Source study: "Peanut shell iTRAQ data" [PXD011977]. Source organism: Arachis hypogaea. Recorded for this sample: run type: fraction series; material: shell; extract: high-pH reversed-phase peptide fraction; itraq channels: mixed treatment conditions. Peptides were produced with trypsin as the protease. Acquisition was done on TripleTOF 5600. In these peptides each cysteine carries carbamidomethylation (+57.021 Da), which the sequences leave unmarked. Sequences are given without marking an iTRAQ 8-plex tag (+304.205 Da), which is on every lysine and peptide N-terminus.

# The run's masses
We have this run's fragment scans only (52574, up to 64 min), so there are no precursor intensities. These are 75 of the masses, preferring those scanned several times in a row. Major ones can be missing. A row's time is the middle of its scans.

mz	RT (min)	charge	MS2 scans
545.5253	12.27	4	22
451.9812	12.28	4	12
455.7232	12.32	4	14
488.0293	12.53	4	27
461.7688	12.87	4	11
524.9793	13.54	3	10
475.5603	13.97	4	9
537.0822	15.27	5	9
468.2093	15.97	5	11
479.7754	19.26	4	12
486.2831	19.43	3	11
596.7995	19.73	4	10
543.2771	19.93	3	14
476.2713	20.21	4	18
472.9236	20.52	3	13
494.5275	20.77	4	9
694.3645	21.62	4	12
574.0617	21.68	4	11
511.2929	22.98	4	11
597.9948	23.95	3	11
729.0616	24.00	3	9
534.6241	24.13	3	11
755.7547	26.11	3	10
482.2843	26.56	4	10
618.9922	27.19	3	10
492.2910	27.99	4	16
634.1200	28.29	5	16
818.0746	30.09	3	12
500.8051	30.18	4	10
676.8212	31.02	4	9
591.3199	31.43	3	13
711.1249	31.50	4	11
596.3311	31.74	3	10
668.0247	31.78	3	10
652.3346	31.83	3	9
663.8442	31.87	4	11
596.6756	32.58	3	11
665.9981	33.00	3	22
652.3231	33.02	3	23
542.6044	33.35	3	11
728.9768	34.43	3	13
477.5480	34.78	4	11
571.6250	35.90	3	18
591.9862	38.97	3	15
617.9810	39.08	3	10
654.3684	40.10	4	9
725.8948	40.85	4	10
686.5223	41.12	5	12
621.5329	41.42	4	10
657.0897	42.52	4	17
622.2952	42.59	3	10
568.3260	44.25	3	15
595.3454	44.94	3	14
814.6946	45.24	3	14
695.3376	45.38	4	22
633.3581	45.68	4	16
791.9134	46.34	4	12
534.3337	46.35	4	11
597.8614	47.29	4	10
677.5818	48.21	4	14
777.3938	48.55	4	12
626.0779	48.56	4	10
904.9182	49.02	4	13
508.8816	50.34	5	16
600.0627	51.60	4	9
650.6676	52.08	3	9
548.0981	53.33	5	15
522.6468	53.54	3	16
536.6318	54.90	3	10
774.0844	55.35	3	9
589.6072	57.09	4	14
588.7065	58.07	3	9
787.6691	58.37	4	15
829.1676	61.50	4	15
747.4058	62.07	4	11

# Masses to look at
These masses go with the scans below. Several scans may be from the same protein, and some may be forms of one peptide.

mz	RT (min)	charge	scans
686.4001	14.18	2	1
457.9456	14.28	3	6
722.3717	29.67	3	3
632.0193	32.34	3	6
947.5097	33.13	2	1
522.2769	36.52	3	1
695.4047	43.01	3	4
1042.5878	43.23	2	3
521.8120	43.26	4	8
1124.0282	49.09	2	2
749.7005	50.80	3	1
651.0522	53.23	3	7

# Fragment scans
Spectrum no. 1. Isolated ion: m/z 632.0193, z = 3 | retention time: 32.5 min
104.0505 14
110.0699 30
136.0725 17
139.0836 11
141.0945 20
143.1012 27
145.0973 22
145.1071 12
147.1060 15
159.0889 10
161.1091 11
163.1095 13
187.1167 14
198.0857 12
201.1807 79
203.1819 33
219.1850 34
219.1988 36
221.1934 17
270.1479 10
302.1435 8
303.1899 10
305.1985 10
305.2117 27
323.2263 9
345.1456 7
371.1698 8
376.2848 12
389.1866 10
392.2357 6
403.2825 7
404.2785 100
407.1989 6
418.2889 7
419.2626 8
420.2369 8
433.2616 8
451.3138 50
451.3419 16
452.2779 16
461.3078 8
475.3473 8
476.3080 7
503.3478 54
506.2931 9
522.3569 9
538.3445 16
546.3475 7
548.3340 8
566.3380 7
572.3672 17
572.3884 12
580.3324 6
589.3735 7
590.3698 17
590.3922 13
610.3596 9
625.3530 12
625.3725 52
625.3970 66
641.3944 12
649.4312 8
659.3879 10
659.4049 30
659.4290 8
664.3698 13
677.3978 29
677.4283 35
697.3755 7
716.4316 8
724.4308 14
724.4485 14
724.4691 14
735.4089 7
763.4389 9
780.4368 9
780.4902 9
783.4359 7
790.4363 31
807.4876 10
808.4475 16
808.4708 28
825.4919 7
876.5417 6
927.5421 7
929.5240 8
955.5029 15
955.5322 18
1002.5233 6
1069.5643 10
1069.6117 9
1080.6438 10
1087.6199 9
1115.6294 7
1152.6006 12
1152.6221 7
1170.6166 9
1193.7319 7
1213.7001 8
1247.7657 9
Fragment matches:
451.3138 → y1 +K
538.3445 → y2 +S
625.3725 → y3 +S
724.4485 → y4 +V
825.4919 → y5 +T
404.2785 → b1 +V
503.3478 → b2 +V
590.3922 → b3 +S
808.4475 → b5 +SM
955.5322 → b6 +F
1069.5643 → b7 +N
1170.6166 → b8 +T
807.4876 → y5-H2O
808.4708 → y5-NH3
572.3672 → b3-H2O
659.4049 → b4-H2O
790.4363 → b5-H2O
1152.6006 → b8-H2O
376.2848 → a1
475.3473 → a2
104.0505 → imm(M)
305.2117 → whole tag
Match: VVSSMFNTVSSK [very high]

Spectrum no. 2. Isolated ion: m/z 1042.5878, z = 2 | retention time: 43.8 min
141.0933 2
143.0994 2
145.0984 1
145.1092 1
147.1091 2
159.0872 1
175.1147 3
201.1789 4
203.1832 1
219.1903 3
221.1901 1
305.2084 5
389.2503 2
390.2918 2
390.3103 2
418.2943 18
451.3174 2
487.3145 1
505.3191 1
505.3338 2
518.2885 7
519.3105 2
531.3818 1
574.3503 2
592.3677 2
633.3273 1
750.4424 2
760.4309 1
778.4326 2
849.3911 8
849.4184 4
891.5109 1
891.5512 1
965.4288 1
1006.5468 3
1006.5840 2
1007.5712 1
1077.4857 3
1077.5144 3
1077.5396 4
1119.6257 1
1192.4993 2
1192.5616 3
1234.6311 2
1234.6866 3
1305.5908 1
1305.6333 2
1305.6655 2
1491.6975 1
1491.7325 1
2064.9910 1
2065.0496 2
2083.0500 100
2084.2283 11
Fragment matches:
451.3174 → y1 +K
418.2943 → b1 +I
531.3818 → b2 +L
2084.2283 → parent
Match: ILTTNLWSAELSK [low]; IITTNIWSAELSK [very low]
The I/L forms fit the peaks equally well.
Likely interfering peptide: ISSWIDLDSEDETIR, 2+, precursor 1042.00. Ions: y3 389.2503, y7 849.3911, b6 1006.5468, y12 1491.6975

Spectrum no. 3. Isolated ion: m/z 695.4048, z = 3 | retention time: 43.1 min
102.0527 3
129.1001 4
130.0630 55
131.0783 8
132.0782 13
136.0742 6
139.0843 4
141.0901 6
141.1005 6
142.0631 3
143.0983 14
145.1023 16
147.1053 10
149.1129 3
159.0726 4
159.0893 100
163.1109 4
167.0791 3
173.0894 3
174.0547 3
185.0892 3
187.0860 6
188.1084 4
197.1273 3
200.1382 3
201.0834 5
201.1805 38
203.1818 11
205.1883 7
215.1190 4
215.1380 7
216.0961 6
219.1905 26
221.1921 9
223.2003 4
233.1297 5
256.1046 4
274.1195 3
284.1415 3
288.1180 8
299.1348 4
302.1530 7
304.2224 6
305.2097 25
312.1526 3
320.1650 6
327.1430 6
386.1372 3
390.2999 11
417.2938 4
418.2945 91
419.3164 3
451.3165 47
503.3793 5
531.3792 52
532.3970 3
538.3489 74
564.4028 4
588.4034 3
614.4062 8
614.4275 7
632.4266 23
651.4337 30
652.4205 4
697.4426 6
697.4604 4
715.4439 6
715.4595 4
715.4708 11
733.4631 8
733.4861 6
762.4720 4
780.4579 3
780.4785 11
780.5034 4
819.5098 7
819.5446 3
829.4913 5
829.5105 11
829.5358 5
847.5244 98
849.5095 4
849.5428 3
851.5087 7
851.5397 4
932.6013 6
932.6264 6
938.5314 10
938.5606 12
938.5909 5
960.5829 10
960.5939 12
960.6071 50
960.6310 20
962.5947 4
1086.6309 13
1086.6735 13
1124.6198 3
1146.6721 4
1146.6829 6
Fragment matches:
451.3165 → y1 +K
538.3489 → y2 +S
651.4337 → y3 +L
780.4785 → y4 +E
851.5087 → y5 +A
938.5606 → y6 +S
1124.6198 → y7 +W
418.2945 → b1 +I
531.3792 → b2 +L
632.4266 → b3 +T
733.4861 → b4 +T
847.5244 → b5 +N
960.6071 → b6 +L
1146.6829 → b7 +W
762.4720 → y4-H2O
614.4275 → b3-H2O
715.4708 → b4-H2O
829.5105 → b5-H2O
390.2999 → a1
503.3793 → a2
932.6013 → a6
197.1273 → int. LT-H2O
215.1380 → int. LT
216.0961 → int. TN
274.1195 → int. WS
288.1180 → int. SAE
159.0893 → imm(W)
305.2097 → whole tag
Match: ILTTNLWSAELSK [moderate]; IITTNIWSAELSK [very low]
The I/L forms fit the peaks equally well.

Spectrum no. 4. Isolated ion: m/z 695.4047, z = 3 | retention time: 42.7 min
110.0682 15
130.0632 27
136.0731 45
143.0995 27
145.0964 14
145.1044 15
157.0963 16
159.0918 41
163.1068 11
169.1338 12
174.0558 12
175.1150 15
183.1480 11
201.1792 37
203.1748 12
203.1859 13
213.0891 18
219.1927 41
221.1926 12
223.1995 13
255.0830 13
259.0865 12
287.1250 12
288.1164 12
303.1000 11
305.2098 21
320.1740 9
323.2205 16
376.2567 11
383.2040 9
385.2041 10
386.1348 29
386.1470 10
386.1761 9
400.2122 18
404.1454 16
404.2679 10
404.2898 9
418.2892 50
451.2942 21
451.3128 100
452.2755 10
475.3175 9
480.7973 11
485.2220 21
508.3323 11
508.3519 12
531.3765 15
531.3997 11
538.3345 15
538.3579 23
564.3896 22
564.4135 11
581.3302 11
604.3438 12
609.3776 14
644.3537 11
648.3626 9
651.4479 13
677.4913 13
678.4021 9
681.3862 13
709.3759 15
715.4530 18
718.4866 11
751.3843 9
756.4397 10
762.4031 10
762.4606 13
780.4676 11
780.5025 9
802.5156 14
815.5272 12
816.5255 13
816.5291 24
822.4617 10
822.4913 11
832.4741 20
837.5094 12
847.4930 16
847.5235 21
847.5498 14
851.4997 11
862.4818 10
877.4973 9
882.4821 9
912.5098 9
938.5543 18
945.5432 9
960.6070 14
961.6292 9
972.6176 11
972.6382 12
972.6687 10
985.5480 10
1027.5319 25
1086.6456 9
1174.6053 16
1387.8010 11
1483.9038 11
Fragment matches:
451.3128 → y1 +K
538.3579 → y2 +S
780.4676 → y4 +EL
851.4997 → y5 +A
938.5543 → y6 +S
418.2892 → b1 +I
531.3765 → b2 +L
847.5235 → b5 +TTN
960.6070 → b6 +L
762.4606 → y4-H2O
715.4530 → b4-H2O
288.1164 → int. SAE
159.0918 → imm(W)
305.2098 → whole tag
Match: ILTTNLWSAELSK [moderate]; IITTNIWSAELSK [very low]
The I/L forms fit the peaks equally well.

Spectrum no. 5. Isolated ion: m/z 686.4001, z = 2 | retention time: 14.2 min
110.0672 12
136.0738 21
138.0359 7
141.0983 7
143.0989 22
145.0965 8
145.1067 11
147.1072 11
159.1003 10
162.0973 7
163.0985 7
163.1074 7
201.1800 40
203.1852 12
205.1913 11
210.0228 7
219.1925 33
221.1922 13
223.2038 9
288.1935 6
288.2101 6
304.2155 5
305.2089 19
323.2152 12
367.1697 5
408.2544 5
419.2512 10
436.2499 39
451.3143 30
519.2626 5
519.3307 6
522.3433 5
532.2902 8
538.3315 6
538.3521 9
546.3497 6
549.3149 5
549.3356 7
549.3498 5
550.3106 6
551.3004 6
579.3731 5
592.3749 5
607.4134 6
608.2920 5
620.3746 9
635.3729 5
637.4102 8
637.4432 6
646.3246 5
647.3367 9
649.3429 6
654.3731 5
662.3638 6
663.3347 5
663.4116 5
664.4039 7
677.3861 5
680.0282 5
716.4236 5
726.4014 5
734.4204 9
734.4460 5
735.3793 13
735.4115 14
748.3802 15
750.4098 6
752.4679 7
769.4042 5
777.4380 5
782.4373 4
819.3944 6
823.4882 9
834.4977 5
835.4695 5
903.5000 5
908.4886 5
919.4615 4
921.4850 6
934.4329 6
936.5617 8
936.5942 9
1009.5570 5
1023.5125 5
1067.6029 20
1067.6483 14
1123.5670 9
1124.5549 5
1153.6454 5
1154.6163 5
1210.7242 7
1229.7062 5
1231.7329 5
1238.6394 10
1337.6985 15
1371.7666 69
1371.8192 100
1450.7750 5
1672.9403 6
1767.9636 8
Fragment matches:
451.3143 → y1 +K
538.3521 → y2 +S
637.4102 → y3 +V
823.4882 → y5 +AD
936.5617 → y6 +I
436.2499 → b1 +M
549.3356 → b2 +I
620.3746 → b3 +A
735.4115 → b4 +D
921.4850 → b6 +VS
734.4460 → y4-H2O
903.5000 → b6-H2O
408.2544 → a1
592.3749 → a3
305.2089 → whole tag
Match: MIADVSK [very high]

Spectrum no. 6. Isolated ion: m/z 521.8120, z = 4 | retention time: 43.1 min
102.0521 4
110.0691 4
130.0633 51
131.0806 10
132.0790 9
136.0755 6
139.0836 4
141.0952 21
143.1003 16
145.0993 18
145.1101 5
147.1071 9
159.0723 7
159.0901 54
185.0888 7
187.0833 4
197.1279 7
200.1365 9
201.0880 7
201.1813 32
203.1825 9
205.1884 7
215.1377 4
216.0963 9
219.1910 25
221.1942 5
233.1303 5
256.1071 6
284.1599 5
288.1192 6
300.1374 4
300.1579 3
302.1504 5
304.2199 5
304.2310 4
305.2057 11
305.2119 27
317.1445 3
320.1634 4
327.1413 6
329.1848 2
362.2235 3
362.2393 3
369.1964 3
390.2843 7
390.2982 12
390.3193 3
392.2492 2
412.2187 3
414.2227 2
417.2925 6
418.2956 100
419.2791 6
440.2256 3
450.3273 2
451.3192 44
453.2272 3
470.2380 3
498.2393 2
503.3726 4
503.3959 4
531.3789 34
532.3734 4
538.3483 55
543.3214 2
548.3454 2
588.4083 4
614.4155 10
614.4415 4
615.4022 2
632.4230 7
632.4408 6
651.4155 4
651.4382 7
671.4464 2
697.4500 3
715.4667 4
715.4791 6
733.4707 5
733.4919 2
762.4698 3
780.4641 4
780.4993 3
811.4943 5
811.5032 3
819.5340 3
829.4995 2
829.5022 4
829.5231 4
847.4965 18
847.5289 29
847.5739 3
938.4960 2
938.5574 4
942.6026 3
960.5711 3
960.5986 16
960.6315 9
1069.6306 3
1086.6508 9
Fragment matches:
451.3192 → y1 +K
538.3483 → y2 +S
651.4382 → y3 +L
780.4641 → y4 +E
938.5574 → y6 +SA
418.2956 → b1 +I
531.3789 → b2 +L
632.4230 → b3 +T
733.4707 → b4 +T
847.5289 → b5 +N
960.5986 → b6 +L
762.4698 → y4-H2O
614.4155 → b3-H2O
715.4667 → b4-H2O
829.5022 → b5-H2O
942.6026 → b6-H2O
390.2982 → a1
503.3959 → a2
197.1279 → int. LT-H2O
201.0880 → int. AE
215.1377 → int. LT
216.0963 → int. TN
288.1192 → int. SAE
317.1445 → int. TTN
159.0901 → imm(W)
305.2119 → whole tag
Match: ILTTNLWSAELSK [moderate]; IITTNIWSAELSK [very low]
The I/L forms fit the peaks equally well.

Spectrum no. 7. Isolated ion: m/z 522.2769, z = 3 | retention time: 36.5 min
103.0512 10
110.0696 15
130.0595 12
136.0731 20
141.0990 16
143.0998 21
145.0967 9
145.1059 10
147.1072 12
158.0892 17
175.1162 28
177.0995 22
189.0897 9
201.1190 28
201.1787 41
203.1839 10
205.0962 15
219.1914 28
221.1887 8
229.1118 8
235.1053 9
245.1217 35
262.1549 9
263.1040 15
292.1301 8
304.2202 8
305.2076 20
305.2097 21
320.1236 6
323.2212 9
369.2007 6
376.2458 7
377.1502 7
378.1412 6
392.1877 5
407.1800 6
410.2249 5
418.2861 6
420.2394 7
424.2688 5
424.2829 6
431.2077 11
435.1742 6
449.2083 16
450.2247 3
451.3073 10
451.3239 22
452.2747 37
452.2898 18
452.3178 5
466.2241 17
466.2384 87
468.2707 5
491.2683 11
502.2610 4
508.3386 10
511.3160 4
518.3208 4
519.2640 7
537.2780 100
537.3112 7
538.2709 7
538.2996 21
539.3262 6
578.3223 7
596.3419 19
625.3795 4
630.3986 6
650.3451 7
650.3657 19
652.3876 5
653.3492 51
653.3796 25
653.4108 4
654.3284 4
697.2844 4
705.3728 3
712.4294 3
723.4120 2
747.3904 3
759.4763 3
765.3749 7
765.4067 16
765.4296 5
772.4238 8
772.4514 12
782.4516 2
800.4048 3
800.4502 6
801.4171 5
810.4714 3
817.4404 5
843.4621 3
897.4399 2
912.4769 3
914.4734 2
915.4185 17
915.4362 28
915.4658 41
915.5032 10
Fragment matches:
175.1162 → y1 +R
262.1549 → y2 +S
466.2384 → y4 +GF
537.2780 → y5 +A
650.3657 → y6 +I
765.3749 → y7 +D
452.2747 → b1 +F
596.3419 → b3 +SG
653.3492 → b4 +G
915.4658 → b6 +FD
245.1217 → y2-NH3
392.1877 → y3-NH3
449.2083 → y4-NH3
519.2640 → y5-H2O
747.3904 → y7-H2O
578.3223 → b3-H2O
897.4399 → b6-H2O
424.2829 → a1
511.3160 → a2
292.1301 → int. GFS
320.1236 → int. GFD
305.2097 → whole tag
Match: FSGGFDIAGFSR [very high]

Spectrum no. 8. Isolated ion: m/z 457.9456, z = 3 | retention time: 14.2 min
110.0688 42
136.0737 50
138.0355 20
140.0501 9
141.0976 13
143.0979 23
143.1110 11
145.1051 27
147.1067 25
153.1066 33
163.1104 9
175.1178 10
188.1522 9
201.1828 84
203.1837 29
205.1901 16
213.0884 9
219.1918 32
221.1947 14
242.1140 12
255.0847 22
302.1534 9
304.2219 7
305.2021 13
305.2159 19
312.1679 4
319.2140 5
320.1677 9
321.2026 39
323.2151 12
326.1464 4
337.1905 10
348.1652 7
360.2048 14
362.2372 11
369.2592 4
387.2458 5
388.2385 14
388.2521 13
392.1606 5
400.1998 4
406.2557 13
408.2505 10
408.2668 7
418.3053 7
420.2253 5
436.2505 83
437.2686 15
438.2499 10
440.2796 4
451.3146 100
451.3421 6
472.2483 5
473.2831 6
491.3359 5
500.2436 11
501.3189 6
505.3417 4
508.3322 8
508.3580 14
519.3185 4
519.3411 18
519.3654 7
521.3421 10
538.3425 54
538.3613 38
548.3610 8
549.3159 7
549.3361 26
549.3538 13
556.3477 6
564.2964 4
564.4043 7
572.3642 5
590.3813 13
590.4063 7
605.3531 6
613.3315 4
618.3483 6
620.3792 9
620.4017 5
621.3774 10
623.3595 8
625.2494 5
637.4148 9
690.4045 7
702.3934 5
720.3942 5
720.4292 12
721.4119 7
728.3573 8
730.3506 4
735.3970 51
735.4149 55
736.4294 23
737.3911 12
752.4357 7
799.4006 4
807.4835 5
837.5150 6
The same neutral mass as scan 5, in a different charge state and at about the same time. Recurring here: that scan's b1, b2, b3, b4, y1, y2 and y3.
Fragment matches:
451.3146 → y1 +K
538.3425 → y2 +S
637.4148 → y3 +V
319.2140 → y3²⁺
752.4357 → y4 +D
436.2505 → b1 +M
549.3361 → b2 +I
620.3792 → b3 +A
735.3970 → b4 +D
620.4017 → y3-NH3
735.4149 → y4-NH3
408.2505 → a1
521.3421 → a2
Match: MIADVSK [very high]

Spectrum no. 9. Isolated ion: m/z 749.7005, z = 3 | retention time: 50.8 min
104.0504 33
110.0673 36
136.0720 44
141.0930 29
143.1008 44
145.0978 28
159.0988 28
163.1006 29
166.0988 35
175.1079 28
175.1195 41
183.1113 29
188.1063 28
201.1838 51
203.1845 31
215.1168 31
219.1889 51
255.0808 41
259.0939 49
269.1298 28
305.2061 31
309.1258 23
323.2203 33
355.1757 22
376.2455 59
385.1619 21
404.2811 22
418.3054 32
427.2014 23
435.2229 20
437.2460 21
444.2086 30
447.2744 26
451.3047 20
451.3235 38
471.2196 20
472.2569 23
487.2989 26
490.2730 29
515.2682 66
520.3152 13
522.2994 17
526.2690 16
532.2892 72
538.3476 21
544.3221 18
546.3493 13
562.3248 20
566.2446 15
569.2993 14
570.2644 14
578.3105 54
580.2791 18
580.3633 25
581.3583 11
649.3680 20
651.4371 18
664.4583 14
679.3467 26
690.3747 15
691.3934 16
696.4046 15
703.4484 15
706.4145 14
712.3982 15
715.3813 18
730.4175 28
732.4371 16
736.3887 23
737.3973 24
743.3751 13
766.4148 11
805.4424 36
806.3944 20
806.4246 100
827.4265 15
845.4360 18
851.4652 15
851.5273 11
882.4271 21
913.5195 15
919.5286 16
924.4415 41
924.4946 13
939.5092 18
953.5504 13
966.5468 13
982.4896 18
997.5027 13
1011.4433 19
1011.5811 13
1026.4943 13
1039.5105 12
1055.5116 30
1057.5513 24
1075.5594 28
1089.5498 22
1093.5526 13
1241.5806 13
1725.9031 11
Fragment matches:
175.1195 → y1 +R
532.2892 → y4 +PPY
736.3887 → y6 +GF
924.4415 → y8 +GM
1241.5806 → y11 +SVM
376.2455 → b1 +A
578.3105 → b3 +SD
691.3934 → b4 +L
806.4246 → b5 +D
515.2682 → y4-NH3
1075.5594 → b8-H2O
104.0504 → imm(M)
Match: ASDLDISSVMGMGFPPYR [very high]

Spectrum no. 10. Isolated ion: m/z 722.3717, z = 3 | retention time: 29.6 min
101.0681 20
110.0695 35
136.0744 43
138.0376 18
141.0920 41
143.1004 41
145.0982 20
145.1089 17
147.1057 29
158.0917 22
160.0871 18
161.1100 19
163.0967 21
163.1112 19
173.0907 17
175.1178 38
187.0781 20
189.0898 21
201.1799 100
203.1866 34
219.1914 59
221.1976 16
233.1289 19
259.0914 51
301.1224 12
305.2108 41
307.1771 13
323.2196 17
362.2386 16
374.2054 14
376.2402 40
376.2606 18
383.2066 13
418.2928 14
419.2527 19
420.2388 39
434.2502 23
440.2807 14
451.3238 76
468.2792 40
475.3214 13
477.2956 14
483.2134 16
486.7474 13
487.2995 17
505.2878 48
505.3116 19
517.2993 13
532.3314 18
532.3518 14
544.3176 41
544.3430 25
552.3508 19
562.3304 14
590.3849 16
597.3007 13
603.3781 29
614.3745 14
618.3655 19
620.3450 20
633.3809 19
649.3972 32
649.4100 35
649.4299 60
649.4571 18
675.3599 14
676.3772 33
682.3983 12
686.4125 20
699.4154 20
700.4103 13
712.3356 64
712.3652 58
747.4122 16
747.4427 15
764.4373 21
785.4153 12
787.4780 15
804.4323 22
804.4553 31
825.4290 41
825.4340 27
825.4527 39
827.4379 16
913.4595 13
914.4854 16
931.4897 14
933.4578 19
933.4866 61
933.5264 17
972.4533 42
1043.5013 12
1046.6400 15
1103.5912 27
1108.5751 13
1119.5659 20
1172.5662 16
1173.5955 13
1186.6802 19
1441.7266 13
Fragment matches:
175.1178 → y1 +R
487.2995 → y4 +LQA
544.3176 → y5 +G
675.3599 → y6 +M
931.4897 → y8 +QQ
505.2878 → b2 +AE
618.3655 → b3 +I
747.4122 → b4 +E
804.4323 → b5 +G
933.4866 → b6 +E
1103.5912 → b8 +IG
158.0917 → y1-NH3
477.2956 → a2
590.3849 → a3
305.2108 → whole tag
Match: AEIEGEIGMQQMGLQAR [high]

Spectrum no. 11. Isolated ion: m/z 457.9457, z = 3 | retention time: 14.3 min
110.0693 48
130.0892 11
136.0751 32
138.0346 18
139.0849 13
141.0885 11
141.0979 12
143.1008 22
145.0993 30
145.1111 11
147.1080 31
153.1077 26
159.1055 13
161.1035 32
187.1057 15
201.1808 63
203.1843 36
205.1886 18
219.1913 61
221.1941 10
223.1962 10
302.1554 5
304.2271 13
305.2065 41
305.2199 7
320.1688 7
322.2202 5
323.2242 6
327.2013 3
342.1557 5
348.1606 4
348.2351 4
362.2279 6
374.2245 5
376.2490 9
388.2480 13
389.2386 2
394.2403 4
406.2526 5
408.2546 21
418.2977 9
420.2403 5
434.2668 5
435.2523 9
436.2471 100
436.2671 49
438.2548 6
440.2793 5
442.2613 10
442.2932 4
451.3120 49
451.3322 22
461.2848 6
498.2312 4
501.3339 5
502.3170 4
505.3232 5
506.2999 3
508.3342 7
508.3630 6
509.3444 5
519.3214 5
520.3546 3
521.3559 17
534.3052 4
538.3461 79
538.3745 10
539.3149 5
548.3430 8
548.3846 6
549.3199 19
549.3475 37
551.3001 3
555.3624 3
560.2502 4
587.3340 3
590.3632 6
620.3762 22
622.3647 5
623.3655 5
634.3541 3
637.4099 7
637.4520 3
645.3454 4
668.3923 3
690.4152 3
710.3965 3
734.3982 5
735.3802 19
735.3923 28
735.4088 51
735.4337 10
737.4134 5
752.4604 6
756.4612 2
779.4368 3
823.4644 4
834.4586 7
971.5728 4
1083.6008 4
The same precursor as scan 8 and at about the same time. Recurring here: scan 8's b1, b2, b3, b4, y1, y2 and y3.
Fragment matches:
451.3120 → y1 +K
538.3461 → y2 +S
637.4099 → y3 +V
752.4604 → y4 +D
823.4644 → y5 +A
436.2471 → b1 +M
549.3475 → b2 +I
620.3762 → b3 +A
735.4088 → b4 +D
834.4586 → b5 +V
408.2546 → a1
Match: MIADVSK [very high]

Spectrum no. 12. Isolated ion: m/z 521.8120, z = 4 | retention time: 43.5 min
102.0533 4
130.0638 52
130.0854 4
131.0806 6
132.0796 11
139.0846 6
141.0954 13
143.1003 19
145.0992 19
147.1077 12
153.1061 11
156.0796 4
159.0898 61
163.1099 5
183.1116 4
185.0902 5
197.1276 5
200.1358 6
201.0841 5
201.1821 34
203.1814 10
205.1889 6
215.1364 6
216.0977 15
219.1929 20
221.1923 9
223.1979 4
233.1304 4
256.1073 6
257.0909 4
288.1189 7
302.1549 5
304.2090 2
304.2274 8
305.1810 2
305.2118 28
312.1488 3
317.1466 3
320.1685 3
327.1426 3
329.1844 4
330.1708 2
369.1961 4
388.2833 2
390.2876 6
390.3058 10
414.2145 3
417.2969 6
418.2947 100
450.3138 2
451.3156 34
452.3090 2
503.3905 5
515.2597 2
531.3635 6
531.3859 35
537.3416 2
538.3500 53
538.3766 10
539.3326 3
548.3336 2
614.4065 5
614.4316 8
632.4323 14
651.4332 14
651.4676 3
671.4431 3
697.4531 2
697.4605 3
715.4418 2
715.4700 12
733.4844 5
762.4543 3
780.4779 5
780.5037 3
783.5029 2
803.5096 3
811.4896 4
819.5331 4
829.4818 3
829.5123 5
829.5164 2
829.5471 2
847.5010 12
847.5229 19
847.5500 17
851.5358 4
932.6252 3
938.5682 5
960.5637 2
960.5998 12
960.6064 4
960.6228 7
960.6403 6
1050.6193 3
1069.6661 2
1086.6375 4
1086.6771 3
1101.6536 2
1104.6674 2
Fragment matches:
451.3156 → y1 +K
538.3500 → y2 +S
651.4332 → y3 +L
780.4779 → y4 +E
418.2947 → b1 +I
531.3859 → b2 +L
632.4323 → b3 +T
733.4844 → b4 +T
847.5229 → b5 +N
960.6064 → b6 +L
762.4543 → y4-H2O
614.4065 → b3-H2O
715.4700 → b4-H2O
829.5123 → b5-H2O
390.3058 → a1
503.3905 → a2
216.0977 → int. TN
288.1189 → int. SAE
317.1466 → int. TTN
329.1844 → int. TNL
414.2145 → int. NLW
515.2597 → int. TNLW
159.0898 → imm(W)
305.2118 → whole tag
Match: ILTTNLWSAELSK [moderate]; IITTNIWSAELSK [very low]
The I/L forms fit the peaks equally well.

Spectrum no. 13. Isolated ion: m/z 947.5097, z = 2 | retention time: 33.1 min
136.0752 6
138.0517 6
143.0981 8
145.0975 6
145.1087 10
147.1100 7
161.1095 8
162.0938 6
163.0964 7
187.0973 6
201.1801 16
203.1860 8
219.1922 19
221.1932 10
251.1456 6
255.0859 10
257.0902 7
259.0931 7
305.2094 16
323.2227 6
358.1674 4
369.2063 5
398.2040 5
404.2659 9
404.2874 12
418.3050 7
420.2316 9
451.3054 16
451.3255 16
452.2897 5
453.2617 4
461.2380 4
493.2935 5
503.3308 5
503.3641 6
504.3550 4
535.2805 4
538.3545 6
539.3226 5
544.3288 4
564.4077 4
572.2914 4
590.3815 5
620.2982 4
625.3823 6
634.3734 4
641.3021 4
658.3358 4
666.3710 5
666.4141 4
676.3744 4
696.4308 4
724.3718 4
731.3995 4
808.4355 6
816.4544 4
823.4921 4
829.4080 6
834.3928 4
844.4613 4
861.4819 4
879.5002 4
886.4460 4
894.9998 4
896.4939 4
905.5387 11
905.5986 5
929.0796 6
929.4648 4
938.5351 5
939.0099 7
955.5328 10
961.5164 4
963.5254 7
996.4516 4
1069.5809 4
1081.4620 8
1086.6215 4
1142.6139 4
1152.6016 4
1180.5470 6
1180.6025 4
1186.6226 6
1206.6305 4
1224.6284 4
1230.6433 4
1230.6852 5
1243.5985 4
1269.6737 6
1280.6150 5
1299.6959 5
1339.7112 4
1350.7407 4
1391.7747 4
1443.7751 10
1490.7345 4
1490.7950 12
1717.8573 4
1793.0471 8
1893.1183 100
Same neutral mass as scan 1, at another charge. The peaks in common include scan 1's b1, b3, b6, b7, y1, y2 and y3.
Fragment matches:
451.3255 → y1 +K
538.3545 → y2 +S
625.3823 → y3 +S
1086.6215 → y7
1490.7950 → y11
404.2874 → b1 +V
503.3641 → b2 +V
590.3815 → b3 +S
955.5328 → b6 +SMF
1069.5809 → b7 +N
1269.6737 → b9 +TV
1443.7751 → b11 +SS
1152.6016 → b8-H2O
1339.7112 → b10-NH3
938.5351 → parent-H2O²⁺
939.0099 → parent-NH3²⁺
Match: VVSSMFNTVSSK [high]

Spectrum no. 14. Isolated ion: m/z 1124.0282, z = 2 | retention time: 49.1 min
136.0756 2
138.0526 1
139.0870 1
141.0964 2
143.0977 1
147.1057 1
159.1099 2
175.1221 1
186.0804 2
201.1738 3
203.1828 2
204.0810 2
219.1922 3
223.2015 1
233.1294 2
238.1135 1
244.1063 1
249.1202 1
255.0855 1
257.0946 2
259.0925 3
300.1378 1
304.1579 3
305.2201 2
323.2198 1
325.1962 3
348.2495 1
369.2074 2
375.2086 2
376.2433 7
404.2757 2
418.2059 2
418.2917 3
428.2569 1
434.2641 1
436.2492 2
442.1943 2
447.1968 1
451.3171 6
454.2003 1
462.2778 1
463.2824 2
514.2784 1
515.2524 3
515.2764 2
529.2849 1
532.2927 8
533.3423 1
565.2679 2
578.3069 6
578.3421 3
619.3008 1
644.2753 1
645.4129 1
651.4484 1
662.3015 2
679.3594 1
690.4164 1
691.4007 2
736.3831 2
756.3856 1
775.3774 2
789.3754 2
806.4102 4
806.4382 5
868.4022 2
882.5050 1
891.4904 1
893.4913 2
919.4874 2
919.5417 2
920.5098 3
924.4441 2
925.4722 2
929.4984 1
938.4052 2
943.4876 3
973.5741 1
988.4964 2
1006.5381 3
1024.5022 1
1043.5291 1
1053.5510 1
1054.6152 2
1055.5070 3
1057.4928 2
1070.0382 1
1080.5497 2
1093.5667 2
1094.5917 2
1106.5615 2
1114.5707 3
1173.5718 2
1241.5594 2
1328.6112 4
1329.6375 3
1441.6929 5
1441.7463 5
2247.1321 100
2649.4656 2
The same neutral mass as scan 9, in a different charge state, but 2 min earlier. The peaks in common include scan 9's b3, b4, b5, y1, y4, y6, y8 and y11.
Fragment matches:
175.1221 → y1 +R
532.2927 → y4 +PPY
679.3594 → y5 +F
736.3831 → y6 +G
924.4441 → y8 +GM
1241.5594 → y11 +SVM
1328.6112 → y12 +S
1441.6929 → y13 +I
376.2433 → b1 +A
463.2824 → b2 +S
578.3069 → b3 +D
691.4007 → b4 +L
806.4102 → b5 +D
919.4874 → b6 +I
1006.5381 → b7 +S
1093.5667 → b8 +S
418.2059 → y3-NH3
514.2784 → y4-H2O
515.2524 → y4-NH3
348.2495 → a1
136.0756 → imm(Y)
Match: ASDLDISSVMGMGFPPYR [very high]

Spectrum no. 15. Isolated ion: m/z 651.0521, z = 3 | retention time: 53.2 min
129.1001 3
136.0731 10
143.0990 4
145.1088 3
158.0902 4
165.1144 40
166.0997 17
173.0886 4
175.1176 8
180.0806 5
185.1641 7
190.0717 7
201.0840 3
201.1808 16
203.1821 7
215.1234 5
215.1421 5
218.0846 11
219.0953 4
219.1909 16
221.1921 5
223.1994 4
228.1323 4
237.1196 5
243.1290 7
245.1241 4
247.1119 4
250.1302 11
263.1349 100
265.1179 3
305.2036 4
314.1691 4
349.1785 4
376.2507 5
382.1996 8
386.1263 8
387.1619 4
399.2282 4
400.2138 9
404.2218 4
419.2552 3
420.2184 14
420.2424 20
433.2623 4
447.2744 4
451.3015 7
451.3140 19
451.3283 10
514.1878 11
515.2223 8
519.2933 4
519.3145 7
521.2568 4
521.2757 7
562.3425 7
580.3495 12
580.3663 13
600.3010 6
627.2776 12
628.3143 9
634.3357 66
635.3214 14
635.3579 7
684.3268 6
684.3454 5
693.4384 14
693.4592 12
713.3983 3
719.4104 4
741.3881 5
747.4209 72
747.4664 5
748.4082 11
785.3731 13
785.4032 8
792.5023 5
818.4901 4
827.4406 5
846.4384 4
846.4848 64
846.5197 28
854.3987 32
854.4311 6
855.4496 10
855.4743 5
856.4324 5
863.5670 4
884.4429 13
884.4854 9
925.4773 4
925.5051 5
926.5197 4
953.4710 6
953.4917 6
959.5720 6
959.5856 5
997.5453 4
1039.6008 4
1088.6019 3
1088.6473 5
Fragment matches:
451.3140 → y1 +K
580.3663 → y2 +E
693.4384 → y3 +I
792.5023 → y4 +V
863.5670 → y5 +A
420.2424 → b1 +D
519.3145 → b2 +V
634.3357 → b3 +D
747.4209 → b4 +L
846.4848 → b5 +V
959.5720 → b6 +I
1088.6019 → b7 +E
562.3425 → y2-H2O
846.5197 → y5-NH3
1088.6473 → y7-NH3
818.4901 → a5
314.1691 → int. IEA
Match: DVDLVIEAVIEK [very high]

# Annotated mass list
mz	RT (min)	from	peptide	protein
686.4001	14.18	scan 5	MIADVSK	UDP-glucose 6-dehydrogenase (A0A445DBF2)
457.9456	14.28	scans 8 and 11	MIADVSK	UDP-glucose 6-dehydrogenase (A0A445DBF2)
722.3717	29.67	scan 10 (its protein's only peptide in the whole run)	AEIEGEIGMQQMGLQAR	RecA family profile 2 domain-containing protein (A0A445DYC5) (rests on one peptide)
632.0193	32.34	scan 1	VVSSMFNTVSSK	UDP-glucose 6-dehydrogenase (A0A445DBF2)
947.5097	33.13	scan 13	VVSSMFNTVSSK	UDP-glucose 6-dehydrogenase (A0A445DBF2)
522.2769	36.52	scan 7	FSGGFDIAGFSR	Uncharacterized protein (A0A445DIP1)
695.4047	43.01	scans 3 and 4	ILTTNLWSAELSK (I or L uncertain)	UDP-glucose 6-dehydrogenase (A0A445DBF2)
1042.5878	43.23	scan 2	ILTTNLWSAELSK (I or L uncertain)	UDP-glucose 6-dehydrogenase (A0A445DBF2)
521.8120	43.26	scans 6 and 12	ILTTNLWSAELSK (I or L uncertain)	UDP-glucose 6-dehydrogenase (A0A445DBF2)
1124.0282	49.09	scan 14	ASDLDISSVMGMGFPPYR	Uncharacterized protein (A0A445DIP1)
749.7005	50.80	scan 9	ASDLDISSVMGMGFPPYR	Uncharacterized protein (A0A445DIP1)
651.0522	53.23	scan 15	DVDLVIEAVIEK	Uncharacterized protein (A0A445DIP1)

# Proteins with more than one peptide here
- Scans 1, 2, 3, 4, 5, 6, 8, 11, 12 and 13: 3 peptides of UDP-glucose 6-dehydrogenase (Ahy_A04g017558, A0A445DBF2). These scans cover residues 122-128, 214-226 and 324-335 of its 491 residues.
- Scans 7, 9, 14 and 15: 3 peptides of Uncharacterized protein (Ahy_A04g020840, A0A445DIP1). These scans cover residues 59-70, 385-396 and 645-662 of its 719 residues.